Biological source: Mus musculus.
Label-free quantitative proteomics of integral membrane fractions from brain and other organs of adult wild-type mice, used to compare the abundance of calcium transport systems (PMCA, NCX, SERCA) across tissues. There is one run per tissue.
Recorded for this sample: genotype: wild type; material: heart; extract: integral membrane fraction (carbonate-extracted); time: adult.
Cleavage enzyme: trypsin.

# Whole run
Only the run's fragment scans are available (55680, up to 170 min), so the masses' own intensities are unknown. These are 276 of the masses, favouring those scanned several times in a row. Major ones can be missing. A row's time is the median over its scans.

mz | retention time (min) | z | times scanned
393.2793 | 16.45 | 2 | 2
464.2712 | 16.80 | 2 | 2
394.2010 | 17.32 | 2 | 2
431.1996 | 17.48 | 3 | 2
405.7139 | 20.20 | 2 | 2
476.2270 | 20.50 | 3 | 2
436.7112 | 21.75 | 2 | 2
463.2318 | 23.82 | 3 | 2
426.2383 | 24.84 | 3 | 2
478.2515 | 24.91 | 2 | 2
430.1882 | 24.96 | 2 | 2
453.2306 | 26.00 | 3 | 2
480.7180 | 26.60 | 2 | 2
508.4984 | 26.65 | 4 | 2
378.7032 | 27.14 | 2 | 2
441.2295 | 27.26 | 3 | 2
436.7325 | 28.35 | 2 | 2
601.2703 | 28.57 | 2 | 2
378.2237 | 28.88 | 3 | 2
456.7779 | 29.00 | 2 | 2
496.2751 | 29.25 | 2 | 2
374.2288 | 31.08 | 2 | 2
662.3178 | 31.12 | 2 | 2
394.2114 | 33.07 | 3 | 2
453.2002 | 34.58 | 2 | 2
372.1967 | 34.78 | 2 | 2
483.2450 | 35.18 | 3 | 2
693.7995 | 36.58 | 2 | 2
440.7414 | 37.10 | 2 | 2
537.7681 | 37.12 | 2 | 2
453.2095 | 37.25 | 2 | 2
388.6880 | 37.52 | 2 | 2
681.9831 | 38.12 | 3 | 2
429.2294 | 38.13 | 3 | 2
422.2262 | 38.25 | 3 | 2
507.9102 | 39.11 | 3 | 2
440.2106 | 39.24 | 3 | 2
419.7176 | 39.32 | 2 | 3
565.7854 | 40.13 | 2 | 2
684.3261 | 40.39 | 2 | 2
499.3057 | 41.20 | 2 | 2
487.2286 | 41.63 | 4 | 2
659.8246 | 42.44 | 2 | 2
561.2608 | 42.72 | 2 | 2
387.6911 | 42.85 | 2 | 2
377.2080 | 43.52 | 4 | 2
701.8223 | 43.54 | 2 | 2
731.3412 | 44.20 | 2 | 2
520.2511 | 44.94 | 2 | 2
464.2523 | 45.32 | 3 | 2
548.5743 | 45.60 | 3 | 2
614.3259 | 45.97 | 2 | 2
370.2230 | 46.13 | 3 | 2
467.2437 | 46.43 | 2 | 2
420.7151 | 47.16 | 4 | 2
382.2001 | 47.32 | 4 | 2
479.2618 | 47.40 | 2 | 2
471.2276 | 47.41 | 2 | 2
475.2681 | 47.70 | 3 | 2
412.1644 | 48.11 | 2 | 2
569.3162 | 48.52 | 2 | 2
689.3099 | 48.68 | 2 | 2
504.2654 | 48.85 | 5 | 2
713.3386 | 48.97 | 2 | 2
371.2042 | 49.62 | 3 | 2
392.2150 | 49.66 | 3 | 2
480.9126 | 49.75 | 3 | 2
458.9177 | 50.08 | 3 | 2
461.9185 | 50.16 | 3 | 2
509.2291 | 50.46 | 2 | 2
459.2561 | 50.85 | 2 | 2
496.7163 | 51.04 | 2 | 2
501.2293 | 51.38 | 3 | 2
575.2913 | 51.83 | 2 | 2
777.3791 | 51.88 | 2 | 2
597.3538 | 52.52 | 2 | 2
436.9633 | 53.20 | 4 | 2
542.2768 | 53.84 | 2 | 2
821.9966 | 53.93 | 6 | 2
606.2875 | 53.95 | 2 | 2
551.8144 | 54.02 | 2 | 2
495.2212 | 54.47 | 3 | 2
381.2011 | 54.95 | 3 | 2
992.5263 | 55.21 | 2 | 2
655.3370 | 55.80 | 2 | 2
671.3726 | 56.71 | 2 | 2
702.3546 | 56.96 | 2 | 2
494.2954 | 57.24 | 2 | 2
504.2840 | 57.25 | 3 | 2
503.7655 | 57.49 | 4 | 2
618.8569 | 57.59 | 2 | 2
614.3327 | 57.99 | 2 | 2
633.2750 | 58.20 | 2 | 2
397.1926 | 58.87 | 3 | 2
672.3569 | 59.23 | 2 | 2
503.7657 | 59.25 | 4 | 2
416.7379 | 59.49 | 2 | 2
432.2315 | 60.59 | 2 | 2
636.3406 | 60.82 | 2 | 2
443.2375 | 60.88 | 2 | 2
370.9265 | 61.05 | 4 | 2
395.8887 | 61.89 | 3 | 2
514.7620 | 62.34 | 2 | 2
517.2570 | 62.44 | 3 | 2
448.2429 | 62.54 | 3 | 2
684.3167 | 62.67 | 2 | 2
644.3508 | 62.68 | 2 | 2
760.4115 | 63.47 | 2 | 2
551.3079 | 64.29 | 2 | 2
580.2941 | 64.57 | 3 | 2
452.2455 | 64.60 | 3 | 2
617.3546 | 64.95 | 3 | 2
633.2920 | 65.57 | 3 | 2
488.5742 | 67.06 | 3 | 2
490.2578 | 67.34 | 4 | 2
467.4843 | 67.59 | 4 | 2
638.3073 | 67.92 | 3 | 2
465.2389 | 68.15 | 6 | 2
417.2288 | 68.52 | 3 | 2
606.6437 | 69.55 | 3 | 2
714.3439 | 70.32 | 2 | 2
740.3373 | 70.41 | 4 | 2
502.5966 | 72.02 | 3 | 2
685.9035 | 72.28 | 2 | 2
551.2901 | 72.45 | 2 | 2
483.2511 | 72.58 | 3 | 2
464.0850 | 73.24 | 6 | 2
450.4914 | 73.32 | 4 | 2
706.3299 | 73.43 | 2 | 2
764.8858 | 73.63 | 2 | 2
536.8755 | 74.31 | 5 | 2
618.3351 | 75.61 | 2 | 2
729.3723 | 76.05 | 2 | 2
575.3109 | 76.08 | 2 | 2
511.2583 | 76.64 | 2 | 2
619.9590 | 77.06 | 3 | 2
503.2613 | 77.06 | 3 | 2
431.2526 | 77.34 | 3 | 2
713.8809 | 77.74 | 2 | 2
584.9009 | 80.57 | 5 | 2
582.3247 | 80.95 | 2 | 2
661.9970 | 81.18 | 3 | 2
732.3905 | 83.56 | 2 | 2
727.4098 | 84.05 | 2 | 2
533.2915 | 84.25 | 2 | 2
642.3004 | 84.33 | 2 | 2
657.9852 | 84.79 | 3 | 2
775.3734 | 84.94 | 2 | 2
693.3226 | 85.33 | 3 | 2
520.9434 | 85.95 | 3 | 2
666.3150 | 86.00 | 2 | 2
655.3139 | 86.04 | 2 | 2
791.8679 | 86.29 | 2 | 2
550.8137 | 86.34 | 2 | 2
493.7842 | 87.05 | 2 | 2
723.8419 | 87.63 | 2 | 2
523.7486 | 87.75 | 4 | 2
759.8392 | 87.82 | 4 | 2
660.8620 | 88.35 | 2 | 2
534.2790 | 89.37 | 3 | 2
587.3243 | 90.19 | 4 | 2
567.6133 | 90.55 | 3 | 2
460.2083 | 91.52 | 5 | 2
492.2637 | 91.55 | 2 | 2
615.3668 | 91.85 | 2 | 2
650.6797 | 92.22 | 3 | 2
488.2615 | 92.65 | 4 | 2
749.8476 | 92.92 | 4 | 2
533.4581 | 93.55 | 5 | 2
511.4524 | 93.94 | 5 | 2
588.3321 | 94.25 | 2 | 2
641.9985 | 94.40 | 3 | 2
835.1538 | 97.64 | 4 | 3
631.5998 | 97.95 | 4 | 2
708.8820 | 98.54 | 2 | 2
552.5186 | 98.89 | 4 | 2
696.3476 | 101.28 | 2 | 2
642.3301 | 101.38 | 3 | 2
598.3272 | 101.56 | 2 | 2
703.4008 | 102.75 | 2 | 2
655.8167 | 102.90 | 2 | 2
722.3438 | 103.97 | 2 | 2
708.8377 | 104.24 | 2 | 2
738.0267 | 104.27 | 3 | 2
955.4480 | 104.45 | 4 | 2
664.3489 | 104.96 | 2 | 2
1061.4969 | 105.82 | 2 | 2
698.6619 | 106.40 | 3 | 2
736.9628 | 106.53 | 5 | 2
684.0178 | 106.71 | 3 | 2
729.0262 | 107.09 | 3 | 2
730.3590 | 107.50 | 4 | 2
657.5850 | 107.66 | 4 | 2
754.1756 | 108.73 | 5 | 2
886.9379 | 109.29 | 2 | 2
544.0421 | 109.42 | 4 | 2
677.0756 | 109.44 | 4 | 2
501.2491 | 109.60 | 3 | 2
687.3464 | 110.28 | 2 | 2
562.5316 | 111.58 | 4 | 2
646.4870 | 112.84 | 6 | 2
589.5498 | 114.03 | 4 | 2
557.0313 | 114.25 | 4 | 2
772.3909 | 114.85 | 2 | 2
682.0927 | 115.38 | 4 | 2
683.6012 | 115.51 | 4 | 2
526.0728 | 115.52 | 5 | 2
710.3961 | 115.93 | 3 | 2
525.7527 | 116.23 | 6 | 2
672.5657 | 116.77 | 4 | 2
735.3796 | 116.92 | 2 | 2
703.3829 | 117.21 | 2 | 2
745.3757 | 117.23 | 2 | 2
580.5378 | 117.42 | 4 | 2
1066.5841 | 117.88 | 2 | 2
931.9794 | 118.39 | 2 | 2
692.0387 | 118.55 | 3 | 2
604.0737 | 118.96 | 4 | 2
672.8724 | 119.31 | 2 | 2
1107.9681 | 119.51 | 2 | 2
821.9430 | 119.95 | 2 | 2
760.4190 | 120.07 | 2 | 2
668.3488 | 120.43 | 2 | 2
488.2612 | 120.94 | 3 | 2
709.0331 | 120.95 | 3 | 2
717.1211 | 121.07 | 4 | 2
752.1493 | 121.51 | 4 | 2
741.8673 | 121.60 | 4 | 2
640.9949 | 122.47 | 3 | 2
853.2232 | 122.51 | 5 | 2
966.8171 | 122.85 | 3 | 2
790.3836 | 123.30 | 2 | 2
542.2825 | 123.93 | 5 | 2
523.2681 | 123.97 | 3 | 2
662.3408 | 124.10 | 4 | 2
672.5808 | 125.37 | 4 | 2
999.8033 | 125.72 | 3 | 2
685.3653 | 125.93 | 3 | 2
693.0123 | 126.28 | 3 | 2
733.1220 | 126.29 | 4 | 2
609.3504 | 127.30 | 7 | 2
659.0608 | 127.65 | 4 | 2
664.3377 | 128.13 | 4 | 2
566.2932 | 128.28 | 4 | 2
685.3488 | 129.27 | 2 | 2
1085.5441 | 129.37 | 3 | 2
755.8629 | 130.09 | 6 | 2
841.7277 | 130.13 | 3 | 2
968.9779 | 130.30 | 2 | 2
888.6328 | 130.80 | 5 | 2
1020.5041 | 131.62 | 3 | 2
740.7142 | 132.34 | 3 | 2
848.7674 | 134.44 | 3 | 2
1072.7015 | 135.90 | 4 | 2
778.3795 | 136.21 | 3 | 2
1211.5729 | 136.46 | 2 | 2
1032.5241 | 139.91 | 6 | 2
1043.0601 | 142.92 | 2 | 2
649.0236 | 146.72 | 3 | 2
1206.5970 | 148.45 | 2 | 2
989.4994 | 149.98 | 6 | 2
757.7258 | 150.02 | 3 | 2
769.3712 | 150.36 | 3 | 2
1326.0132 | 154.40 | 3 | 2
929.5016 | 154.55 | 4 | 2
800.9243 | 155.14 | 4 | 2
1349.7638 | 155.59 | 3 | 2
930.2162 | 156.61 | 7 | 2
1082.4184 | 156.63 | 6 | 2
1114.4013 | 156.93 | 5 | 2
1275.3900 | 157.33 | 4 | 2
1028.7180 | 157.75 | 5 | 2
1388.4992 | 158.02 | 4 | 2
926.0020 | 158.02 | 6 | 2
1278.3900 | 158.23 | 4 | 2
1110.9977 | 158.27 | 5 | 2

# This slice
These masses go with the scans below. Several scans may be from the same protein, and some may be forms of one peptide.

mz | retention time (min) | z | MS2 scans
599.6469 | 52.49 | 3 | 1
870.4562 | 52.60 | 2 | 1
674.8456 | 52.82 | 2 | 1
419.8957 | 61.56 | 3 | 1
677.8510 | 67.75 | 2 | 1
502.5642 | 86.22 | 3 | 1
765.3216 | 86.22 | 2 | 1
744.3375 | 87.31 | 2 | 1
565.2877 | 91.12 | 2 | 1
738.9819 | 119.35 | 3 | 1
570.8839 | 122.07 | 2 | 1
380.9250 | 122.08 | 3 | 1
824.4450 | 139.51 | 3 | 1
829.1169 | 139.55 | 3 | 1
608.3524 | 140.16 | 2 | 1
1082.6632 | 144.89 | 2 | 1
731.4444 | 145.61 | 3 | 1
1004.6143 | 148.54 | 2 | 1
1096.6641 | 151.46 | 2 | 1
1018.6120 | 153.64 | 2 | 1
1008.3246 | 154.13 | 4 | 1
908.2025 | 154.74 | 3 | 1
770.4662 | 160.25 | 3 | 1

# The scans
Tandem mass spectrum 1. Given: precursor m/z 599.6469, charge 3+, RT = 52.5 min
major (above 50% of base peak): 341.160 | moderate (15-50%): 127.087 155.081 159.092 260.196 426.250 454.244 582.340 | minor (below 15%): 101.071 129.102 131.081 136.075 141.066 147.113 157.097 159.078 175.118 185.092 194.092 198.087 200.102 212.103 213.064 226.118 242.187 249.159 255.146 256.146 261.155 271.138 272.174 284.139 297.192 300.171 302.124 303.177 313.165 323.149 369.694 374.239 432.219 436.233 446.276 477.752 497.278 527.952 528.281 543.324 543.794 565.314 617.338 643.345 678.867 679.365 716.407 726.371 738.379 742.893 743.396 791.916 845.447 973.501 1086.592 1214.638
Matched peaks: 101.071 -> Imm-Q, 131.081 -> a2, 141.066 -> b2-H2O, 159.078 -> b2, 175.118 -> y1, 198.087 -> b3-H2O, 300.171 -> y4-H2O 2+, 303.177 -> y2, 432.219 -> y3, 527.952 -> y14 3+, 543.794 -> y8 2+, 617.338 -> y4, 643.345 -> y10 2+, 678.867 -> y11 2+, 679.365 -> y11 2+ isotope, 716.407 -> y5, 742.893 -> y13 2+, 743.396 -> y13 2+ isotope, 845.447 -> y6, 973.501 -> y7, 1086.592 -> y8, 1214.638 -> y9
Rank 1: ASGPGAAAQIQEVK(+57.02)EQR (90%)

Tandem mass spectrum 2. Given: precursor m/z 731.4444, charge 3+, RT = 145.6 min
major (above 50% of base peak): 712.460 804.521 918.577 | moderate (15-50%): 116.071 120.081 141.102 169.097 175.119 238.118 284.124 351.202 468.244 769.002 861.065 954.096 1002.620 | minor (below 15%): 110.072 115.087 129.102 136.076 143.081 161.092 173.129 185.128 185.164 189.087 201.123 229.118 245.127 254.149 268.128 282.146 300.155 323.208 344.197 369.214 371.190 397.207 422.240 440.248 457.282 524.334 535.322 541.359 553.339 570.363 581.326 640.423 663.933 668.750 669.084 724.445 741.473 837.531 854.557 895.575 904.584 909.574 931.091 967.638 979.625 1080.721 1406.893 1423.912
Matched peaks: 120.081 -> Imm-F, 141.102 -> int(PA-CO), 161.092 -> a2, 169.097 -> int(PA), 173.129 -> int(TV-CO), 175.119 -> y1, 185.128 -> int(LA), 189.087 -> b2, 201.123 -> int(TV), 229.118 -> int(S(+27.99)L), 245.127 -> int(PF), 268.128 -> b3-H2O, 282.146 -> int(AS(+27.99)L-H2O), 284.124 -> int(PAS(+27.99)), 300.155 -> int(AS(+27.99)L), 344.197 -> int(PFV), 371.190 -> int(AS(+27.99)LA), 397.207 -> int(PAS(+27.99)L), 457.282 -> int(LPFV), 468.244 -> int(PAS(+27.99)LA), 524.334 -> y4-NH3, 541.359 -> y4, 570.363 -> int(PFVLI), 581.326 -> int(PAS(+27.99)LAL), 640.423 -> y5, 663.933 -> y11 2+, 668.750 -> y18 3+, 669.084 -> y18 3+ isotope, 712.460 -> y12 2+, 724.445 -> y6-NH3, 741.473 -> y6, 769.002 -> y13 2+, 804.521 -> y14 2+, 837.531 -> y7-NH3, 854.557 -> y7, 861.065 -> y15 2+, 909.574 -> y16-H2O 2+, 918.577 -> y16 2+, 954.096 -> y17 2+, 967.638 -> y8, 1002.620 -> y18 2+, 1080.721 -> y9, 1406.893 -> y12-NH3, 1423.912 -> y12
Rank 1: STPAS(+27.99)LALPFVLILTVPLRR (90%)

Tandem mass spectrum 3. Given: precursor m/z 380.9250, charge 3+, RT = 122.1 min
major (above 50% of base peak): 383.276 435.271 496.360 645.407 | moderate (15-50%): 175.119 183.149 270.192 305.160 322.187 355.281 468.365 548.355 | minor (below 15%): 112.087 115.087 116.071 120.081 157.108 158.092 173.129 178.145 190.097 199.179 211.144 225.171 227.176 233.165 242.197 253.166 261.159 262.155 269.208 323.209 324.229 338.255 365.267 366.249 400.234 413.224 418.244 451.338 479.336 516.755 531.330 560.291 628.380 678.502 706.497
Matched peaks: 112.087 -> Imm-R-NH3, 120.081 -> Imm-F, 157.108 -> y1-H2O, 158.092 -> y1-NH3, 175.119 -> y1, 183.149 -> int(LP-CO), 199.179 -> int(LI-CO), 211.144 -> int(LP), 227.176 -> int(LI), 233.165 -> int(IF-CO), 242.197 -> a2, 253.166 -> b2-NH3, 261.159 -> int(IF), 270.192 -> b2, 305.160 -> y2-NH3, 322.187 -> y2, 323.209 -> y5 2+, 324.229 -> int(ILP), 355.281 -> a3, 365.267 -> b3-H2O, 366.249 -> b3-NH3, 383.276 -> b3, 418.244 -> y3-NH3, 435.271 -> y3, 468.365 -> a4, 479.336 -> b4-NH3, 496.360 -> b4, 531.330 -> y4-NH3, 548.355 -> y4, 628.380 -> y5-NH3, 645.407 -> y5, 678.502 -> a6, 706.497 -> b6
Rank 1: RLILPLIFR (99%)

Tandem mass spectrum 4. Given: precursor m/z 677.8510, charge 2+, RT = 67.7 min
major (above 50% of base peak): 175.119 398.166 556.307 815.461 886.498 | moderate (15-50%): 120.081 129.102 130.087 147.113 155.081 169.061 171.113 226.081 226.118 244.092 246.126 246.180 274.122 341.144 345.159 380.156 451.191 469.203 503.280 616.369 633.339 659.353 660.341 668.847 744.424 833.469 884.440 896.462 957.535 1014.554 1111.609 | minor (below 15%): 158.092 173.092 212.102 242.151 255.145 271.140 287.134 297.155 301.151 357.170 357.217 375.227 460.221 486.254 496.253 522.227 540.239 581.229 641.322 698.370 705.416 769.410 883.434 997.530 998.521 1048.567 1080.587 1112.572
Matched peaks: 129.102 -> y1-H2O, 130.087 -> y1-NH3, 147.113 -> y1, 155.081 -> int(GP), 169.061 -> b2-H2O, 212.102 -> int(GPG), 226.081 -> b3-H2O, 226.118 -> int(PGA), 242.151 -> int(QI), 244.092 -> b3, 246.180 -> y2, 271.140 -> int(AAQ), 297.155 -> int(PGAA), 341.144 -> b4, 357.217 -> y3-H2O, 375.227 -> y3, 380.156 -> b5-H2O, 398.166 -> b5, 451.191 -> b6-H2O, 469.203 -> b6, 486.254 -> y4-NH3, 496.253 -> int(PGAAAQ), 503.280 -> y4, 522.227 -> b7-H2O, 540.239 -> b7, 556.307 -> y11 2+, 616.369 -> y5, 668.847 -> prec-H2O 2+, 744.424 -> y6, 815.461 -> y7, 886.498 -> y8, 957.535 -> y9, 997.530 -> y10-NH3, 1014.554 -> y10, 1111.609 -> y11
Rank 1: (+27.99)-ASGPGAAAQIQEVK (80%) / AS(+27.99)GPGAAAQIQEVK (10%)

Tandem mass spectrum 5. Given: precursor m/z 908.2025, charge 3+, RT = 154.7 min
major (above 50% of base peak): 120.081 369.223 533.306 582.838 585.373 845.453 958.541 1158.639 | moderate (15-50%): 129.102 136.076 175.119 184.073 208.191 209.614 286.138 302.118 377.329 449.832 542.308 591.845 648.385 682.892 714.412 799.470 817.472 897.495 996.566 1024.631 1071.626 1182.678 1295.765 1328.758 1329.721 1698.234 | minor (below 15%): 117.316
Matched peaks: 175.119 -> y1, 533.306 -> b10-H2O 2+, 542.308 -> b10 2+, 582.838 -> b11-H2O 2+, 585.373 -> y5, 591.845 -> b11 2+, 648.385 -> b12 2+, 714.412 -> y6, 817.472 -> b16-H2O 2+, 845.453 -> y7, 958.541 -> y8, 996.566 -> b9, 1071.626 -> y9, 1158.639 -> y10, 1182.678 -> b11, 1295.765 -> b12, 1328.758 -> y12
Rank 1: EQRISGLLVSVLVGLSILMEPILSR (99%)

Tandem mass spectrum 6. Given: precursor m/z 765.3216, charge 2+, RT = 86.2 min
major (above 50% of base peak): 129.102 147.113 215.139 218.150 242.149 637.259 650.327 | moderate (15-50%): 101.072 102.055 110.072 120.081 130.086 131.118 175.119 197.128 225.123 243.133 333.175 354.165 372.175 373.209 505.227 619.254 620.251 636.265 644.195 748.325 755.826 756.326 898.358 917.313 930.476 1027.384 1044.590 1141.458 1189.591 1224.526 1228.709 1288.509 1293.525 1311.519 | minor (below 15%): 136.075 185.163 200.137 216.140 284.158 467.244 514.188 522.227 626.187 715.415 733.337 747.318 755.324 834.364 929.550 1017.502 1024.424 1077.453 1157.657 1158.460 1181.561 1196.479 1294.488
Matched peaks: 101.072 -> Imm-Q, 102.055 -> a1, 129.102 -> y1-H2O, 130.086 -> y1-NH3, 147.113 -> y1, 200.137 -> y2-H2O, 215.139 -> a2, 218.150 -> y2, 225.123 -> b2-H2O, 243.133 -> b2, 333.175 -> y3, 354.165 -> b3-H2O, 372.175 -> b3, 467.244 -> b4-H2O, 505.227 -> y5, 514.188 -> y9-H2O 2+, 756.326 -> prec-H2O 2+, 917.313 -> y8, 1027.384 -> y9-H2O, 1158.460 -> y10, 1294.488 -> b11-H2O
Rank 1: ELELQC(+57.02)LDGDDAK plus an aluminium ion in place of three protons (+23.958 Da), site not determined (90%)

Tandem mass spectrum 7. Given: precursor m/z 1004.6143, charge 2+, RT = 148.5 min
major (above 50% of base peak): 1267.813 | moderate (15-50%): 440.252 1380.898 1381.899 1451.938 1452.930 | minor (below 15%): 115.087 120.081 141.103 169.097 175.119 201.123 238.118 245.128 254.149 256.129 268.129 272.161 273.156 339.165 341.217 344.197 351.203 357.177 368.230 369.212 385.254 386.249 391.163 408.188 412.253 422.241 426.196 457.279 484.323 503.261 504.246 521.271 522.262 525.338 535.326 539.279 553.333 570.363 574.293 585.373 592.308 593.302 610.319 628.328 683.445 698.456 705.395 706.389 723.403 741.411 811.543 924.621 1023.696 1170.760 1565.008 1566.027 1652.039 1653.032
Matched peaks: 120.081 -> Imm-F, 141.103 -> int(PA-CO), 169.097 -> int(PA), 175.119 -> y1, 201.123 -> int(SL), 238.118 -> int(PAS-H2O), 245.128 -> int(PF), 254.149 -> int(ASL-H2O), 256.129 -> int(PAS), 268.129 -> b3-H2O, 272.161 -> int(ASL), 339.165 -> b4-H2O, 344.197 -> int(PFV), 357.177 -> b4, 368.230 -> y3-NH3, 369.212 -> int(PASL), 385.254 -> y3, 426.196 -> b5-H2O, 440.252 -> int(PASLA), 457.279 -> int(LPFV), 484.323 -> y4, 539.279 -> b6-H2O, 553.333 -> int(PASLAL), 570.363 -> int(PFVLI), 585.373 -> y5, 610.319 -> b7-H2O, 628.328 -> b7, 683.445 -> int(PFVLIL), 698.456 -> y6, 723.403 -> b8-H2O, 741.411 -> b8, 811.543 -> y7, 924.621 -> y8, 1023.696 -> y9, 1170.760 -> y10, 1267.813 -> y11, 1380.898 -> y12, 1381.899 -> y12 isotope, 1451.938 -> y13, 1452.930 -> y13 isotope, 1565.008 -> y14, 1652.039 -> y15, 1653.032 -> y15 isotope
Rank 1: STPASLALPFVLILTVPLR (99%)

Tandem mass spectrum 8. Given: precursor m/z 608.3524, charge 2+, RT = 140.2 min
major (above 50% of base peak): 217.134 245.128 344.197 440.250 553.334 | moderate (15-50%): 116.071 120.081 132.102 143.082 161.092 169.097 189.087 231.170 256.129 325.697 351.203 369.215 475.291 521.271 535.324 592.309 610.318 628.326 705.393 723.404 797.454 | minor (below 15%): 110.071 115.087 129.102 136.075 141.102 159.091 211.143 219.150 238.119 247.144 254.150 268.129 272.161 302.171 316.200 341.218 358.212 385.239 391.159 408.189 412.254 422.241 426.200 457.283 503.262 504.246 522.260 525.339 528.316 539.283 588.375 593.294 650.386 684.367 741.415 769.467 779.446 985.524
Against scan 7, the neutral mass is about 792.52 Da lighter. The peaks in common include that scan's b7 and b8. Moved by the same mass: that scan's y8 to 132.102 (y1 here), y9 to 231.170 (y2 here), y11 to 475.291 (y4 here), y12 to 588.375 (y5 here).
Matched peaks: 120.081 -> Imm-F, 132.102 -> y1, 161.092 -> a2, 189.087 -> b2, 231.170 -> y2, 238.119 -> int(PAS-H2O), 254.150 -> int(ASL-H2O), 256.129 -> int(PAS), 268.129 -> b3-H2O, 272.161 -> int(ASL), 344.197 -> int(PFV), 358.212 -> int(LPF), 369.215 -> int(PASL), 426.200 -> b5-H2O, 440.250 -> int(PASLA), 457.283 -> y4-H2O, 475.291 -> y4, 539.283 -> b6-H2O, 553.334 -> int(PASLAL), 588.375 -> y5, 610.318 -> b7-H2O, 628.326 -> b7, 723.404 -> b8-H2O, 741.415 -> b8
Rank 1: STPASLALPFVL (90%)

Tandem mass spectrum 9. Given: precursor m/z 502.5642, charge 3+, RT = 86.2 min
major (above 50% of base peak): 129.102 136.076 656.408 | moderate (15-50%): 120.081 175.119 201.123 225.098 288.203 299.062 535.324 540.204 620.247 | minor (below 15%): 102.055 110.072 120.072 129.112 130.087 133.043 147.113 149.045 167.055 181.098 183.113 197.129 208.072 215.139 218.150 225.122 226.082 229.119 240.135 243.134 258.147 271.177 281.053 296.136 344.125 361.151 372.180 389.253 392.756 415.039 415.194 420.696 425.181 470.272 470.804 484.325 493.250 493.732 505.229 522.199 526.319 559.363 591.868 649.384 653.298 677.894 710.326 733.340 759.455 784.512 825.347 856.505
Against scan 6, the neutral mass is about 23.96 Da lighter. The peaks in common include scan 6's b2, b3, y1, y2 and y5.
Matched peaks: 102.055 -> a1, 129.102 -> y1-H2O, 130.087 -> y1-NH3, 133.043 -> Imm-C(cam), 147.113 -> y1, 201.123 -> y2-NH3, 215.139 -> a2, 218.150 -> y2, 225.122 -> b2-H2O, 243.134 -> b2, 372.180 -> b3, 505.229 -> y5, 620.247 -> y6, 733.340 -> y7
Rank 1: ELELQC(+57.02)LDGDDAK (90%)

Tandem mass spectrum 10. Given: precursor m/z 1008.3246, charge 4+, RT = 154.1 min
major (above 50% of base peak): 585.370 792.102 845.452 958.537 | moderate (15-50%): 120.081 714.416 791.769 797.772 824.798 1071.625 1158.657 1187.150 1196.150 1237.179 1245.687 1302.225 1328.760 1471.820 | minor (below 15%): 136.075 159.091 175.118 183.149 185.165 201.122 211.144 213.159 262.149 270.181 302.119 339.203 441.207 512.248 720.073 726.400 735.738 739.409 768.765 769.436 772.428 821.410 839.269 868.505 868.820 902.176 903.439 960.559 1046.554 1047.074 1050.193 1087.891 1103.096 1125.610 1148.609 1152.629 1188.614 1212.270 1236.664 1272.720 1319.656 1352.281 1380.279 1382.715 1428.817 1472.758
Compared with scan 5, this peptide measures about 1307.68 Da heavier. Recurring here: scan 5's y1, y5, y6, y7, y8, y9, y10 and y12. Shifted by that mass, divided by the ion's charge: scan 5's b10 2+ to 1196.150 (b24 2+ here), b11 2+ to 1245.687 (b25 2+ here), b12 2+ to 1302.225 (b26 2+ here).
Matched peaks: 175.118 -> y1, 183.149 -> int(PI-CO), 185.165 -> int(LV-CO), 201.122 -> int(IS), 211.144 -> int(PI), 213.159 -> int(LV), 262.149 -> y2, 270.181 -> int(LVG), 441.207 -> b6, 512.248 -> b7, 585.370 -> y5, 714.416 -> y6, 735.738 -> b22 3+, 768.765 -> b23 3+, 797.772 -> b24 3+, 845.452 -> y7, 958.537 -> y8, 1046.554 -> b21 2+, 1071.625 -> y9, 1103.096 -> b22 2+, 1152.629 -> b23 2+, 1158.657 -> y10, 1187.150 -> b24-H2O 2+, 1196.150 -> b24 2+, 1236.664 -> b25-H2O 2+, 1237.179 -> b25-NH3 2+, 1245.687 -> b25 2+, 1302.225 -> b26 2+, 1328.760 -> y12, 1380.279 -> b28 2+, 1471.820 -> b30-NH3 2+
Rank 1: ASGPGAAAQIQEVKEQRISGLLVSVLVGLSILMEPILSR (90%)

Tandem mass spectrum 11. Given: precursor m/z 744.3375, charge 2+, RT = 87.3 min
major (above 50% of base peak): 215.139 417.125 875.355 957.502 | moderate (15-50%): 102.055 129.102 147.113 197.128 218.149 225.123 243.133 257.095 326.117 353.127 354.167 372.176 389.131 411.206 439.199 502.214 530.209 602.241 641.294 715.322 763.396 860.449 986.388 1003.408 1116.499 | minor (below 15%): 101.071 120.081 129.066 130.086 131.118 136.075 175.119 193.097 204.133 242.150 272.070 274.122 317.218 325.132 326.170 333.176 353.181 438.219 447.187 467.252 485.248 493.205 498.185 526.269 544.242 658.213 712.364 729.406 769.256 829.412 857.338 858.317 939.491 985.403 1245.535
Matched peaks: 101.071 -> Imm-Q, 102.055 -> a1, 129.102 -> y1-H2O, 130.086 -> y1-NH3, 147.113 -> y1, 215.139 -> a2, 218.149 -> y2, 225.123 -> b2-H2O, 242.150 -> int(LQ), 243.133 -> b2, 274.122 -> int(C(+57.02)L), 333.176 -> y3, 354.167 -> b3-H2O, 372.176 -> b3, 467.252 -> b4-H2O, 493.205 -> y9-H2O 2+, 502.214 -> y9 2+, 602.241 -> y6, 715.322 -> y7, 857.338 -> y8-H2O, 875.355 -> y8, 985.403 -> y9-H2O, 986.388 -> y9-NH3, 1003.408 -> y9, 1116.499 -> y10, 1245.535 -> y11
Rank 1: ELELQC(+57.02)LD(-18.01)GDDAK (45%) / ELELQC(+57.02)LDGD(-18.01)DAK (45%)

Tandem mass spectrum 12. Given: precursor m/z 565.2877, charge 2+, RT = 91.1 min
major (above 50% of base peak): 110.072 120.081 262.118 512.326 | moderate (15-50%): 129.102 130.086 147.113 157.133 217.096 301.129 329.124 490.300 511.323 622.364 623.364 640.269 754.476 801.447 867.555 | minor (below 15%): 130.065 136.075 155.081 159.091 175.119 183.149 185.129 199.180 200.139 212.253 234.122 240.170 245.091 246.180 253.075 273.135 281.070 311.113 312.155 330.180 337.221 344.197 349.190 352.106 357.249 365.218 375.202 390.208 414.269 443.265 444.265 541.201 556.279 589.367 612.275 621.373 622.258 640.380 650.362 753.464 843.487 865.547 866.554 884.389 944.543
Matched peaks: 110.072 -> Imm-H, 120.081 -> Imm-F, 129.102 -> y1-H2O, 130.086 -> y1-NH3, 136.075 -> Imm-Y, 147.113 -> y1, 246.180 -> y2, 301.129 -> a2, 311.113 -> b2-H2O, 312.155 -> int(PDV), 329.124 -> b2, 344.197 -> int(VPF), 443.265 -> int(VPFV), 490.300 -> y4, 541.201 -> b4, 556.279 -> prec-H2O 2+, 589.367 -> y5, 612.275 -> a5, 622.258 -> b5-H2O, 640.269 -> b5, 801.447 -> y7, 884.389 -> b7
Rank 1: (+27.99)-YHPDVPFVK (85%)

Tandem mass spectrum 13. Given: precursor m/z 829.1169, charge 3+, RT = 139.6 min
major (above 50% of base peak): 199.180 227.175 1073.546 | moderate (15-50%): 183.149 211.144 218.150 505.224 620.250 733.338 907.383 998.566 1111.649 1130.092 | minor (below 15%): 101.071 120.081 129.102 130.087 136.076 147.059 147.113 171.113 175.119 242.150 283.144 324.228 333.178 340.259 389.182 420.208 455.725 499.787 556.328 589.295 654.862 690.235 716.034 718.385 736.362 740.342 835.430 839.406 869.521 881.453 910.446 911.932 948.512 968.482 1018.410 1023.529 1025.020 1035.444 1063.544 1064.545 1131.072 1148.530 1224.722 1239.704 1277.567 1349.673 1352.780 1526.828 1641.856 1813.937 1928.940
Against scan 9, this peptide measures about 979.66 Da heavier. Shared peaks include scan 9's y1, y2, y5, y6 and y7.
Matched peaks: 101.071 -> Imm-Q, 120.081 -> Imm-F, 129.102 -> y1-H2O, 130.087 -> y1-NH3, 147.113 -> y1, 183.149 -> int(LP-CO), 199.180 -> a2, 211.144 -> int(LP), 218.150 -> y2, 227.175 -> b2, 242.150 -> int(LQ), 324.228 -> int(ILP), 333.178 -> y3, 340.259 -> b3, 505.224 -> y5, 620.250 -> y6, 716.034 -> y18 3+, 733.338 -> y7, 907.383 -> y8, 911.932 -> y15 2+, 968.482 -> y16 2+, 1018.410 -> y9-NH3, 1025.020 -> y17 2+, 1035.444 -> y9, 1064.545 -> y18-H2O 2+, 1073.546 -> y18 2+, 1130.092 -> y19 2+, 1148.530 -> y10, 1277.567 -> y11
Rank 1: LILPLIFRELELQC(+71.04)LDGDDAK (90%)

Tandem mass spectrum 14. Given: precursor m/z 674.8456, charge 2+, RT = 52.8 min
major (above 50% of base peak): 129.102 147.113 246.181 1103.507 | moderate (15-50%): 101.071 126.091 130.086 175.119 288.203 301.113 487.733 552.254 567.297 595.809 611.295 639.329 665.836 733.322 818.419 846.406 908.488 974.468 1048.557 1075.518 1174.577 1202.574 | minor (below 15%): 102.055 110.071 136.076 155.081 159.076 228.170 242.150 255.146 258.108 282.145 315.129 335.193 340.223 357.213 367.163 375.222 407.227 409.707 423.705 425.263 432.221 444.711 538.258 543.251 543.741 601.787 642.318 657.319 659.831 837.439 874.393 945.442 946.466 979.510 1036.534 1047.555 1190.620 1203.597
Matched peaks: none
Rank 1: unknown

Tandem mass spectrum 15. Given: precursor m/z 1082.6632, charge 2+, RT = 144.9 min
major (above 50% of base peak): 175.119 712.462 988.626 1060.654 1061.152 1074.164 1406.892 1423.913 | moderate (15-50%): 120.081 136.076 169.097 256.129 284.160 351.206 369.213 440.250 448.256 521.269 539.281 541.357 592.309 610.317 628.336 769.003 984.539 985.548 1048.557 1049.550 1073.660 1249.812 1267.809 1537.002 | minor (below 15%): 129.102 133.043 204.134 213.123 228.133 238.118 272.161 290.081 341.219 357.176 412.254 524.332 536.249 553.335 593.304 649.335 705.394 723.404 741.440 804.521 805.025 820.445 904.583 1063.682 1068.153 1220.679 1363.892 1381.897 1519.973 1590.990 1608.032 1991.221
Against scan 2, the neutral mass is about 28.00 Da lighter. Recurring here: scan 2's y1, y4, y12, y12 2+, y13 2+ and y14 2+. Moved by the same mass, divided by the ion's charge: scan 2's y16 2+ to 904.583, y18 2+ to 988.626.
Matched peaks: 120.081 -> Imm-F, 169.097 -> int(PA), 175.119 -> y1, 238.118 -> int(PAS-H2O), 256.129 -> int(PAS), 272.161 -> int(ASL), 357.176 -> b4, 369.213 -> int(PASL), 440.250 -> int(PASLA), 524.332 -> y4-NH3, 539.281 -> b6-H2O, 541.357 -> y4, 553.335 -> int(PASLAL), 610.317 -> b7-H2O, 628.336 -> b7, 712.462 -> y12 2+, 723.404 -> b8-H2O, 769.003 -> y13 2+, 804.521 -> y14 2+, 805.025 -> y14 2+ isotope, 904.583 -> y16 2+, 985.548 -> b10, 988.626 -> y18 2+, 1073.660 -> prec-H2O 2+, 1074.164 -> prec-NH3 2+, 1406.892 -> y12-NH3, 1423.913 -> y12, 1519.973 -> y13-NH3, 1537.002 -> y13, 1608.032 -> y14
Rank 1: STPASLALPFVLILTVPLRR (90%)

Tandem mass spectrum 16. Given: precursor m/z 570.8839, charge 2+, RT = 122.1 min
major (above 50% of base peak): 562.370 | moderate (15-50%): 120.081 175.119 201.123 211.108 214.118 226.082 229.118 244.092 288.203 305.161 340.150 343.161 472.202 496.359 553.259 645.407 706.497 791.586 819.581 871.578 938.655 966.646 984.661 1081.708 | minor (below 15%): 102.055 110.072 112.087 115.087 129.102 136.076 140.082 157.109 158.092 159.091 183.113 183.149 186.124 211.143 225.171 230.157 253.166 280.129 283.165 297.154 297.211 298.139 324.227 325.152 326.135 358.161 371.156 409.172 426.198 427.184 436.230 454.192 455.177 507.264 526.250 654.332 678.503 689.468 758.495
Same neutral mass as scan 3, in a different charge state and at about the same time. Recurring here: that scan's b4, b6, y1 and y5.
Matched peaks: 112.087 -> Imm-R-NH3, 120.081 -> Imm-F, 157.109 -> y1-H2O, 158.092 -> y1-NH3, 175.119 -> y1, 183.149 -> int(LP-CO), 211.143 -> int(LP), 253.166 -> b2-NH3, 288.203 -> b5-H2O 2+, 297.211 -> b5 2+, 305.161 -> y2-NH3, 324.227 -> int(ILP), 496.359 -> b4, 562.370 -> prec-NH3 2+, 645.407 -> y5, 678.503 -> a6, 689.468 -> b6-NH3, 706.497 -> b6, 758.495 -> y6, 791.586 -> a7, 819.581 -> b7, 871.578 -> y7, 938.655 -> a8, 966.646 -> b8, 984.661 -> y8
Rank 1: RLILPLIFR (99%)

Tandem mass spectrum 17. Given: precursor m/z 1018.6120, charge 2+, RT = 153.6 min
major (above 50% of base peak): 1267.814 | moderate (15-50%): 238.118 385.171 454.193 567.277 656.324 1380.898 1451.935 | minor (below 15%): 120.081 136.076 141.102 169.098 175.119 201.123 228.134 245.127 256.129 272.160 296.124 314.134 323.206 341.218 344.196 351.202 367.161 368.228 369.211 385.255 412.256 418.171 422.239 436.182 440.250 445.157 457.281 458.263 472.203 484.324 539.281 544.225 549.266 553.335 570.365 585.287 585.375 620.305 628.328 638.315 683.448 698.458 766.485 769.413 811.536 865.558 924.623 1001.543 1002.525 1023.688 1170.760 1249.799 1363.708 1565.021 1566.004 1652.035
Against scan 7, the neutral mass is about 28.00 Da heavier. Shared peaks include that scan's y8, y9, y10, y11, y12, y13, y14 and y15. Shifted by that mass: scan 7's b4 to 385.171, b7 to 656.324, b8 to 769.413.
Matched peaks: 120.081 -> Imm-F, 141.102 -> int(PA-CO), 169.098 -> int(PA), 175.119 -> y1, 201.123 -> int(SL), 238.118 -> int(PAS-H2O), 245.127 -> int(PF), 256.129 -> int(PAS), 272.160 -> int(ASL), 296.124 -> b3-H2O, 314.134 -> b3, 344.196 -> int(PFV), 367.161 -> b4-H2O, 368.228 -> y3-NH3, 369.211 -> int(PASL), 385.171 -> b4, 385.255 -> y3, 440.250 -> int(PASLA), 454.193 -> b5-H2O, 457.281 -> int(LPFV), 472.203 -> b5, 484.324 -> y4, 553.335 -> int(PASLAL), 567.277 -> b6-H2O, 570.365 -> int(PFVLI), 585.287 -> b6, 585.375 -> y5, 628.328 -> a7, 638.315 -> b7-H2O, 656.324 -> b7, 683.448 -> int(PFVLIL), 698.458 -> y6, 769.413 -> b8, 811.536 -> y7, 924.623 -> y8, 1023.688 -> y9, 1170.760 -> y10, 1249.799 -> y11-H2O, 1267.814 -> y11, 1380.898 -> y12, 1451.935 -> y13, 1565.021 -> y14, 1652.035 -> y15
Rank 1: (+27.99)-STPASLALPFVLILTVPLR (80%) / S(+27.99)TPASLALPFVLILTVPLR (5%)

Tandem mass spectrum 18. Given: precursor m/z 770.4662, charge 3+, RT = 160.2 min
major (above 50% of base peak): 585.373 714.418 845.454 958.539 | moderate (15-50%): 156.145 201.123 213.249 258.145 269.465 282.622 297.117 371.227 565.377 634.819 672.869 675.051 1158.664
Against scan 5, the neutral mass is about 413.21 Da lighter. Recurring here: that scan's y5, y6, y7, y8 and y10.
Matched peaks: 201.123 -> b2, 258.145 -> b3, 371.227 -> b4, 565.377 -> b6-H2O, 585.373 -> y5, 714.418 -> y6, 845.454 -> y7, 958.539 -> y8, 1158.664 -> y10
Rank 1: ISGLLVSVLVGLSILMEPILSR (90%)

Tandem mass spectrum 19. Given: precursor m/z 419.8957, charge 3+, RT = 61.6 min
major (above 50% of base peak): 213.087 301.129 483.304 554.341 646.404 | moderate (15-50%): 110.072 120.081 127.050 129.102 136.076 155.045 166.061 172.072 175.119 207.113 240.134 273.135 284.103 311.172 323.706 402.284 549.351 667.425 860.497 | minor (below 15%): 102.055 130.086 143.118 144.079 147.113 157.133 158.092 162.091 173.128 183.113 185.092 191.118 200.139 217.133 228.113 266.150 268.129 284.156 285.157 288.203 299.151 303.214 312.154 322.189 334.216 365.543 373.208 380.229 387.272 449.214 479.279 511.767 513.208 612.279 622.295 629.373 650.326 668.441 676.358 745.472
Matched peaks: 110.072 -> Imm-H, 120.081 -> Imm-F, 136.076 -> Imm-Y, 158.092 -> y1-NH3, 175.119 -> y1, 273.135 -> a2, 301.129 -> b2, 303.214 -> y2, 312.154 -> int(PDV), 323.706 -> y5 2+, 365.543 -> y9 3+, 402.284 -> y3, 449.214 -> int(HPDV), 479.279 -> y8 2+, 513.208 -> b4, 549.351 -> y4, 612.279 -> b5, 629.373 -> y5-NH3, 646.404 -> y5, 745.472 -> y6, 860.497 -> y7
Rank 1: YHPDVPFVKR (99%)

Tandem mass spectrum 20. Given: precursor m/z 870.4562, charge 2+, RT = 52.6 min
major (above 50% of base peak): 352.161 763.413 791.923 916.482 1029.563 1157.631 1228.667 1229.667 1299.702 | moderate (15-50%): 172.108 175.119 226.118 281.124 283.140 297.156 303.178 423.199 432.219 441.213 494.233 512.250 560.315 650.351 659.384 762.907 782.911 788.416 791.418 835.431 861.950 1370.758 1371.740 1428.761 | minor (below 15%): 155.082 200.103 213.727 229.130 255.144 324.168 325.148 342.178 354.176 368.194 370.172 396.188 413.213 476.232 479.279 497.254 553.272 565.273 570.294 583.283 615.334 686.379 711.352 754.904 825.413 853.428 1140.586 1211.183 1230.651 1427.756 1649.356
Against scan 1, this peptide measures about 57.02 Da lighter. Recurring here: scan 1's y1, y2 and y3. Shifted by that mass: that scan's y4 to 560.315, y5 to 659.384, y6 to 788.416, y7 to 916.482, y8 to 1029.563.
Matched peaks: 155.082 -> int(GP), 172.108 -> int(AQ-CO), 175.119 -> y1, 200.103 -> int(AQ), 226.118 -> int(PGA), 283.140 -> int(GPGA), 297.156 -> int(PGAA), 303.178 -> y2, 342.178 -> a5, 352.161 -> b5-H2O, 368.194 -> int(PGAAA), 370.172 -> b5, 413.213 -> a6, 423.199 -> b6-H2O, 432.219 -> y3, 441.213 -> b6, 494.233 -> b7-H2O, 512.250 -> b7, 560.315 -> y4, 565.273 -> b8-H2O, 583.283 -> b8, 650.351 -> y11 2+, 659.384 -> y5, 711.352 -> b9, 762.907 -> y14 2+, 763.413 -> y14 2+ isotope, 782.911 -> y15-NH3 2+, 788.416 -> y6, 791.418 -> y15 2+, 861.950 -> prec-NH3 2+, 916.482 -> y7, 1029.563 -> y8, 1140.586 -> y9-NH3, 1157.631 -> y9, 1228.667 -> y10, 1229.667 -> y10 isotope, 1299.702 -> y11, 1370.758 -> y12, 1427.756 -> y13, 1428.761 -> y13 isotope
Rank 1: ASGPGAAAQIQEVKEQR (99%)

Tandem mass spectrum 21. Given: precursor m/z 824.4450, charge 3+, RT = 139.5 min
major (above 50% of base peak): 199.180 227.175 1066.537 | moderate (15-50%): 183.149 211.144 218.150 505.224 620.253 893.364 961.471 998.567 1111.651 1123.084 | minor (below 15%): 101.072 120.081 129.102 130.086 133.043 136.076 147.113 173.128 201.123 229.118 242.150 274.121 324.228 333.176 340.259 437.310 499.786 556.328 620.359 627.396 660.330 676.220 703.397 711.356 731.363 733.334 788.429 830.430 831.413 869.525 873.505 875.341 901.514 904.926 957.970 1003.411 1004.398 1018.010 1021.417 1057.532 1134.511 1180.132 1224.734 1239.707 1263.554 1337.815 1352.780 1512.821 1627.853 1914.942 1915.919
Compared with scan 13, the neutral mass is about 14.02 Da lighter. Shared peaks include scan 13's b2, b3, y1, y2, y3, y5, y6 and y7. Moved by the same mass, divided by the ion's charge: scan 13's y8 to 893.364, y9 to 1021.417, y10 to 1134.511, y11 to 1263.554, y15 2+ to 904.926.
Matched peaks: 101.072 -> Imm-Q, 120.081 -> Imm-F, 129.102 -> y1-H2O, 130.086 -> y1-NH3, 133.043 -> Imm-C(cam), 147.113 -> y1, 183.149 -> int(LP-CO), 199.180 -> a2, 201.123 -> y2-NH3, 211.144 -> int(LP), 218.150 -> y2, 227.175 -> b2, 229.118 -> int(LD), 242.150 -> int(LQ), 274.121 -> int(C(+57.02)L), 324.228 -> int(ILP), 333.176 -> y3, 340.259 -> b3, 437.310 -> b4, 505.224 -> y5, 620.253 -> y6, 627.396 -> int(PLIFR), 711.356 -> y18 3+, 733.334 -> y7, 893.364 -> y8, 904.926 -> y15 2+, 961.471 -> y16 2+, 1003.411 -> y9-H2O, 1004.398 -> y9-NH3, 1018.010 -> y17 2+, 1021.417 -> y9, 1057.532 -> y18-H2O 2+, 1066.537 -> y18 2+, 1123.084 -> y19 2+, 1134.511 -> y10, 1263.554 -> y11, 1337.815 -> b11
Rank 1: LILPLIFRELELQC(+57.02)LDGDDAK (99%)

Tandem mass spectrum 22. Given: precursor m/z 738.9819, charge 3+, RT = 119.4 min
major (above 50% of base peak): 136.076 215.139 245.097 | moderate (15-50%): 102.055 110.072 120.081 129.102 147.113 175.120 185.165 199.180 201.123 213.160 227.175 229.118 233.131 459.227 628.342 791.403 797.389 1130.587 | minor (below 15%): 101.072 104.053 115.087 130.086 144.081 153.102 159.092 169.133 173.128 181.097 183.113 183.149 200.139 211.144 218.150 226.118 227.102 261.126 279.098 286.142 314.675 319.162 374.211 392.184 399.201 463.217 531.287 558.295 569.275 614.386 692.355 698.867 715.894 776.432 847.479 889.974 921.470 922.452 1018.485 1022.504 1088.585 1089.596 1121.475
Matched peaks: 102.055 -> Imm-E, 104.053 -> Imm-M, 120.081 -> Imm-F, 136.076 -> Imm-Y, 173.128 -> a2, 183.113 -> b2-H2O, 201.123 -> b2, 215.139 -> y2, 286.142 -> int(N(+0.98)GL), 459.227 -> y4, 463.217 -> b4, 558.295 -> y5
Rank 1: VTFDEEN(+0.98)GLDEYDEVPM(+15.99)PV (70%)

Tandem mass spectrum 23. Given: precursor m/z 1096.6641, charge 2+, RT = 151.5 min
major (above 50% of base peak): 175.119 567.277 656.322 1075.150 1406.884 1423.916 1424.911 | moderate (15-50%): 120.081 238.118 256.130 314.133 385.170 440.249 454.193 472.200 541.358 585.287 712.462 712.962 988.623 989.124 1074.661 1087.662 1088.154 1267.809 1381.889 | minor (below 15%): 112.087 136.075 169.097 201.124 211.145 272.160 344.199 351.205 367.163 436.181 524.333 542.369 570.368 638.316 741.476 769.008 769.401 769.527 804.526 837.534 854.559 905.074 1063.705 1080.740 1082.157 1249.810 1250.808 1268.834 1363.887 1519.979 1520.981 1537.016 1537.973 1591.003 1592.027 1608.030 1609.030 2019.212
The same neutral mass as scan 2, in a different charge state, but 6 min later. A modification may sit on another residue here, which would move the fragments between the two sites. Shared peaks include that scan's y4, y6, y7, y9, y12, y12 2+, y13 2+ and y14 2+.
Matched peaks: 112.087 -> Imm-R-NH3, 120.081 -> Imm-F, 169.097 -> int(PA), 175.119 -> y1, 201.124 -> int(SL), 211.145 -> int(LP), 238.118 -> int(PAS-H2O), 256.130 -> int(PAS), 272.160 -> int(ASL), 314.133 -> b3, 344.199 -> int(PFV), 367.163 -> b4-H2O, 385.170 -> b4, 440.249 -> int(PASLA), 454.193 -> b5-H2O, 472.200 -> b5, 524.333 -> y4-NH3, 541.358 -> y4, 567.277 -> b6-H2O, 570.368 -> int(PFVLI), 585.287 -> b6, 638.316 -> b7-H2O, 656.322 -> b7, 712.462 -> y12 2+, 712.962 -> y12 2+ isotope, 741.476 -> y6, 769.008 -> y13 2+, 769.401 -> b8, 804.526 -> y14 2+, 837.534 -> y7-NH3, 854.559 -> y7, 988.623 -> y18 2+, 989.124 -> y18 2+ isotope, 1063.705 -> y9-NH3, 1080.740 -> y9, 1087.662 -> prec-H2O 2+, 1088.154 -> prec-NH3 2+, 1406.884 -> y12-NH3, 1423.916 -> y12, 1424.911 -> y12 isotope, 1519.979 -> y13-NH3, 1520.981 -> y13-NH3 isotope, 1537.016 -> y13, 1591.003 -> y14-NH3, 1608.030 -> y14, 1609.030 -> y14 isotope
Rank 1: (+27.99)-STPASLALPFVLILTVPLRR (90%)

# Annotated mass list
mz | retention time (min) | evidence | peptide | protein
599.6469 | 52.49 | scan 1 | ASGPGAAAQIQEVK(+57.02)EQR | Slc4a1
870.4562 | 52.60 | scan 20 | ASGPGAAAQIQEVKEQR | Slc4a1
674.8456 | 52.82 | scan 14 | unlabelled | -
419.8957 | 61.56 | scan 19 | YHPDVPFVKR | Slc4a1
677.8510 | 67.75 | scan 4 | (+27.99)-ASGPGAAAQIQEVK (site uncertain) | Slc4a1
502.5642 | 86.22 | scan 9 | ELELQC(+57.02)LDGDDAK | Slc4a1
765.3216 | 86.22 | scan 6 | ELELQC(+57.02)LDGDDAK with an aluminium ion in place of three protons (+23.958 Da); the site is not settled | Slc4a1
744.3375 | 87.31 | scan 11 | ELELQC(+57.02)LD(-18.01)GDDAK (site uncertain) | Slc4a1
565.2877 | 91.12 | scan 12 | (+27.99)-YHPDVPFVK | Slc4a1
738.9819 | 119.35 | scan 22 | VTFDEEN(+0.98)GLDEYDEVPM(+15.99)PV (uncertain) | Slc4a1, if the peptide is right
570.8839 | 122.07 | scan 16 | RLILPLIFR | Slc4a1
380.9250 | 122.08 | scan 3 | RLILPLIFR | Slc4a1
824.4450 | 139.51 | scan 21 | LILPLIFRELELQC(+57.02)LDGDDAK | Slc4a1
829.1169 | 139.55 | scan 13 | LILPLIFRELELQC(+71.04)LDGDDAK | Slc4a1
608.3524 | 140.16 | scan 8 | STPASLALPFVL | Slc4a1
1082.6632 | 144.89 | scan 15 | STPASLALPFVLILTVPLRR | Slc4a1
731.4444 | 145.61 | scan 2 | STPAS(+27.99)LALPFVLILTVPLRR | Slc4a1
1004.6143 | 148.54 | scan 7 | STPASLALPFVLILTVPLR | Slc4a1
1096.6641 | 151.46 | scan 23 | (+27.99)-STPASLALPFVLILTVPLRR | Slc4a1
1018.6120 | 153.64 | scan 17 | (+27.99)-STPASLALPFVLILTVPLR (site uncertain) | Slc4a1
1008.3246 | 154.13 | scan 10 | ASGPGAAAQIQEVKEQRISGLLVSVLVGLSILMEPILSR | Slc4a1
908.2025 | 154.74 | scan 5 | EQRISGLLVSVLVGLSILMEPILSR | Slc4a1
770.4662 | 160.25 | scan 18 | ISGLLVSVLVGLSILMEPILSR | Slc4a1

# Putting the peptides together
- Scans 1, 2, 3, 4, 5, 6, 7, 8, 9, 10, 11, 12, 13, 15, 16, 17, 18, 19, 20, 21 and 23: 13 peptides of Band 3 anion transport protein (Slc4a1, P04919). These scans cover residues 762-800, 836-845 and 870-910 of its 929 residues. Scan 22 may belong here too.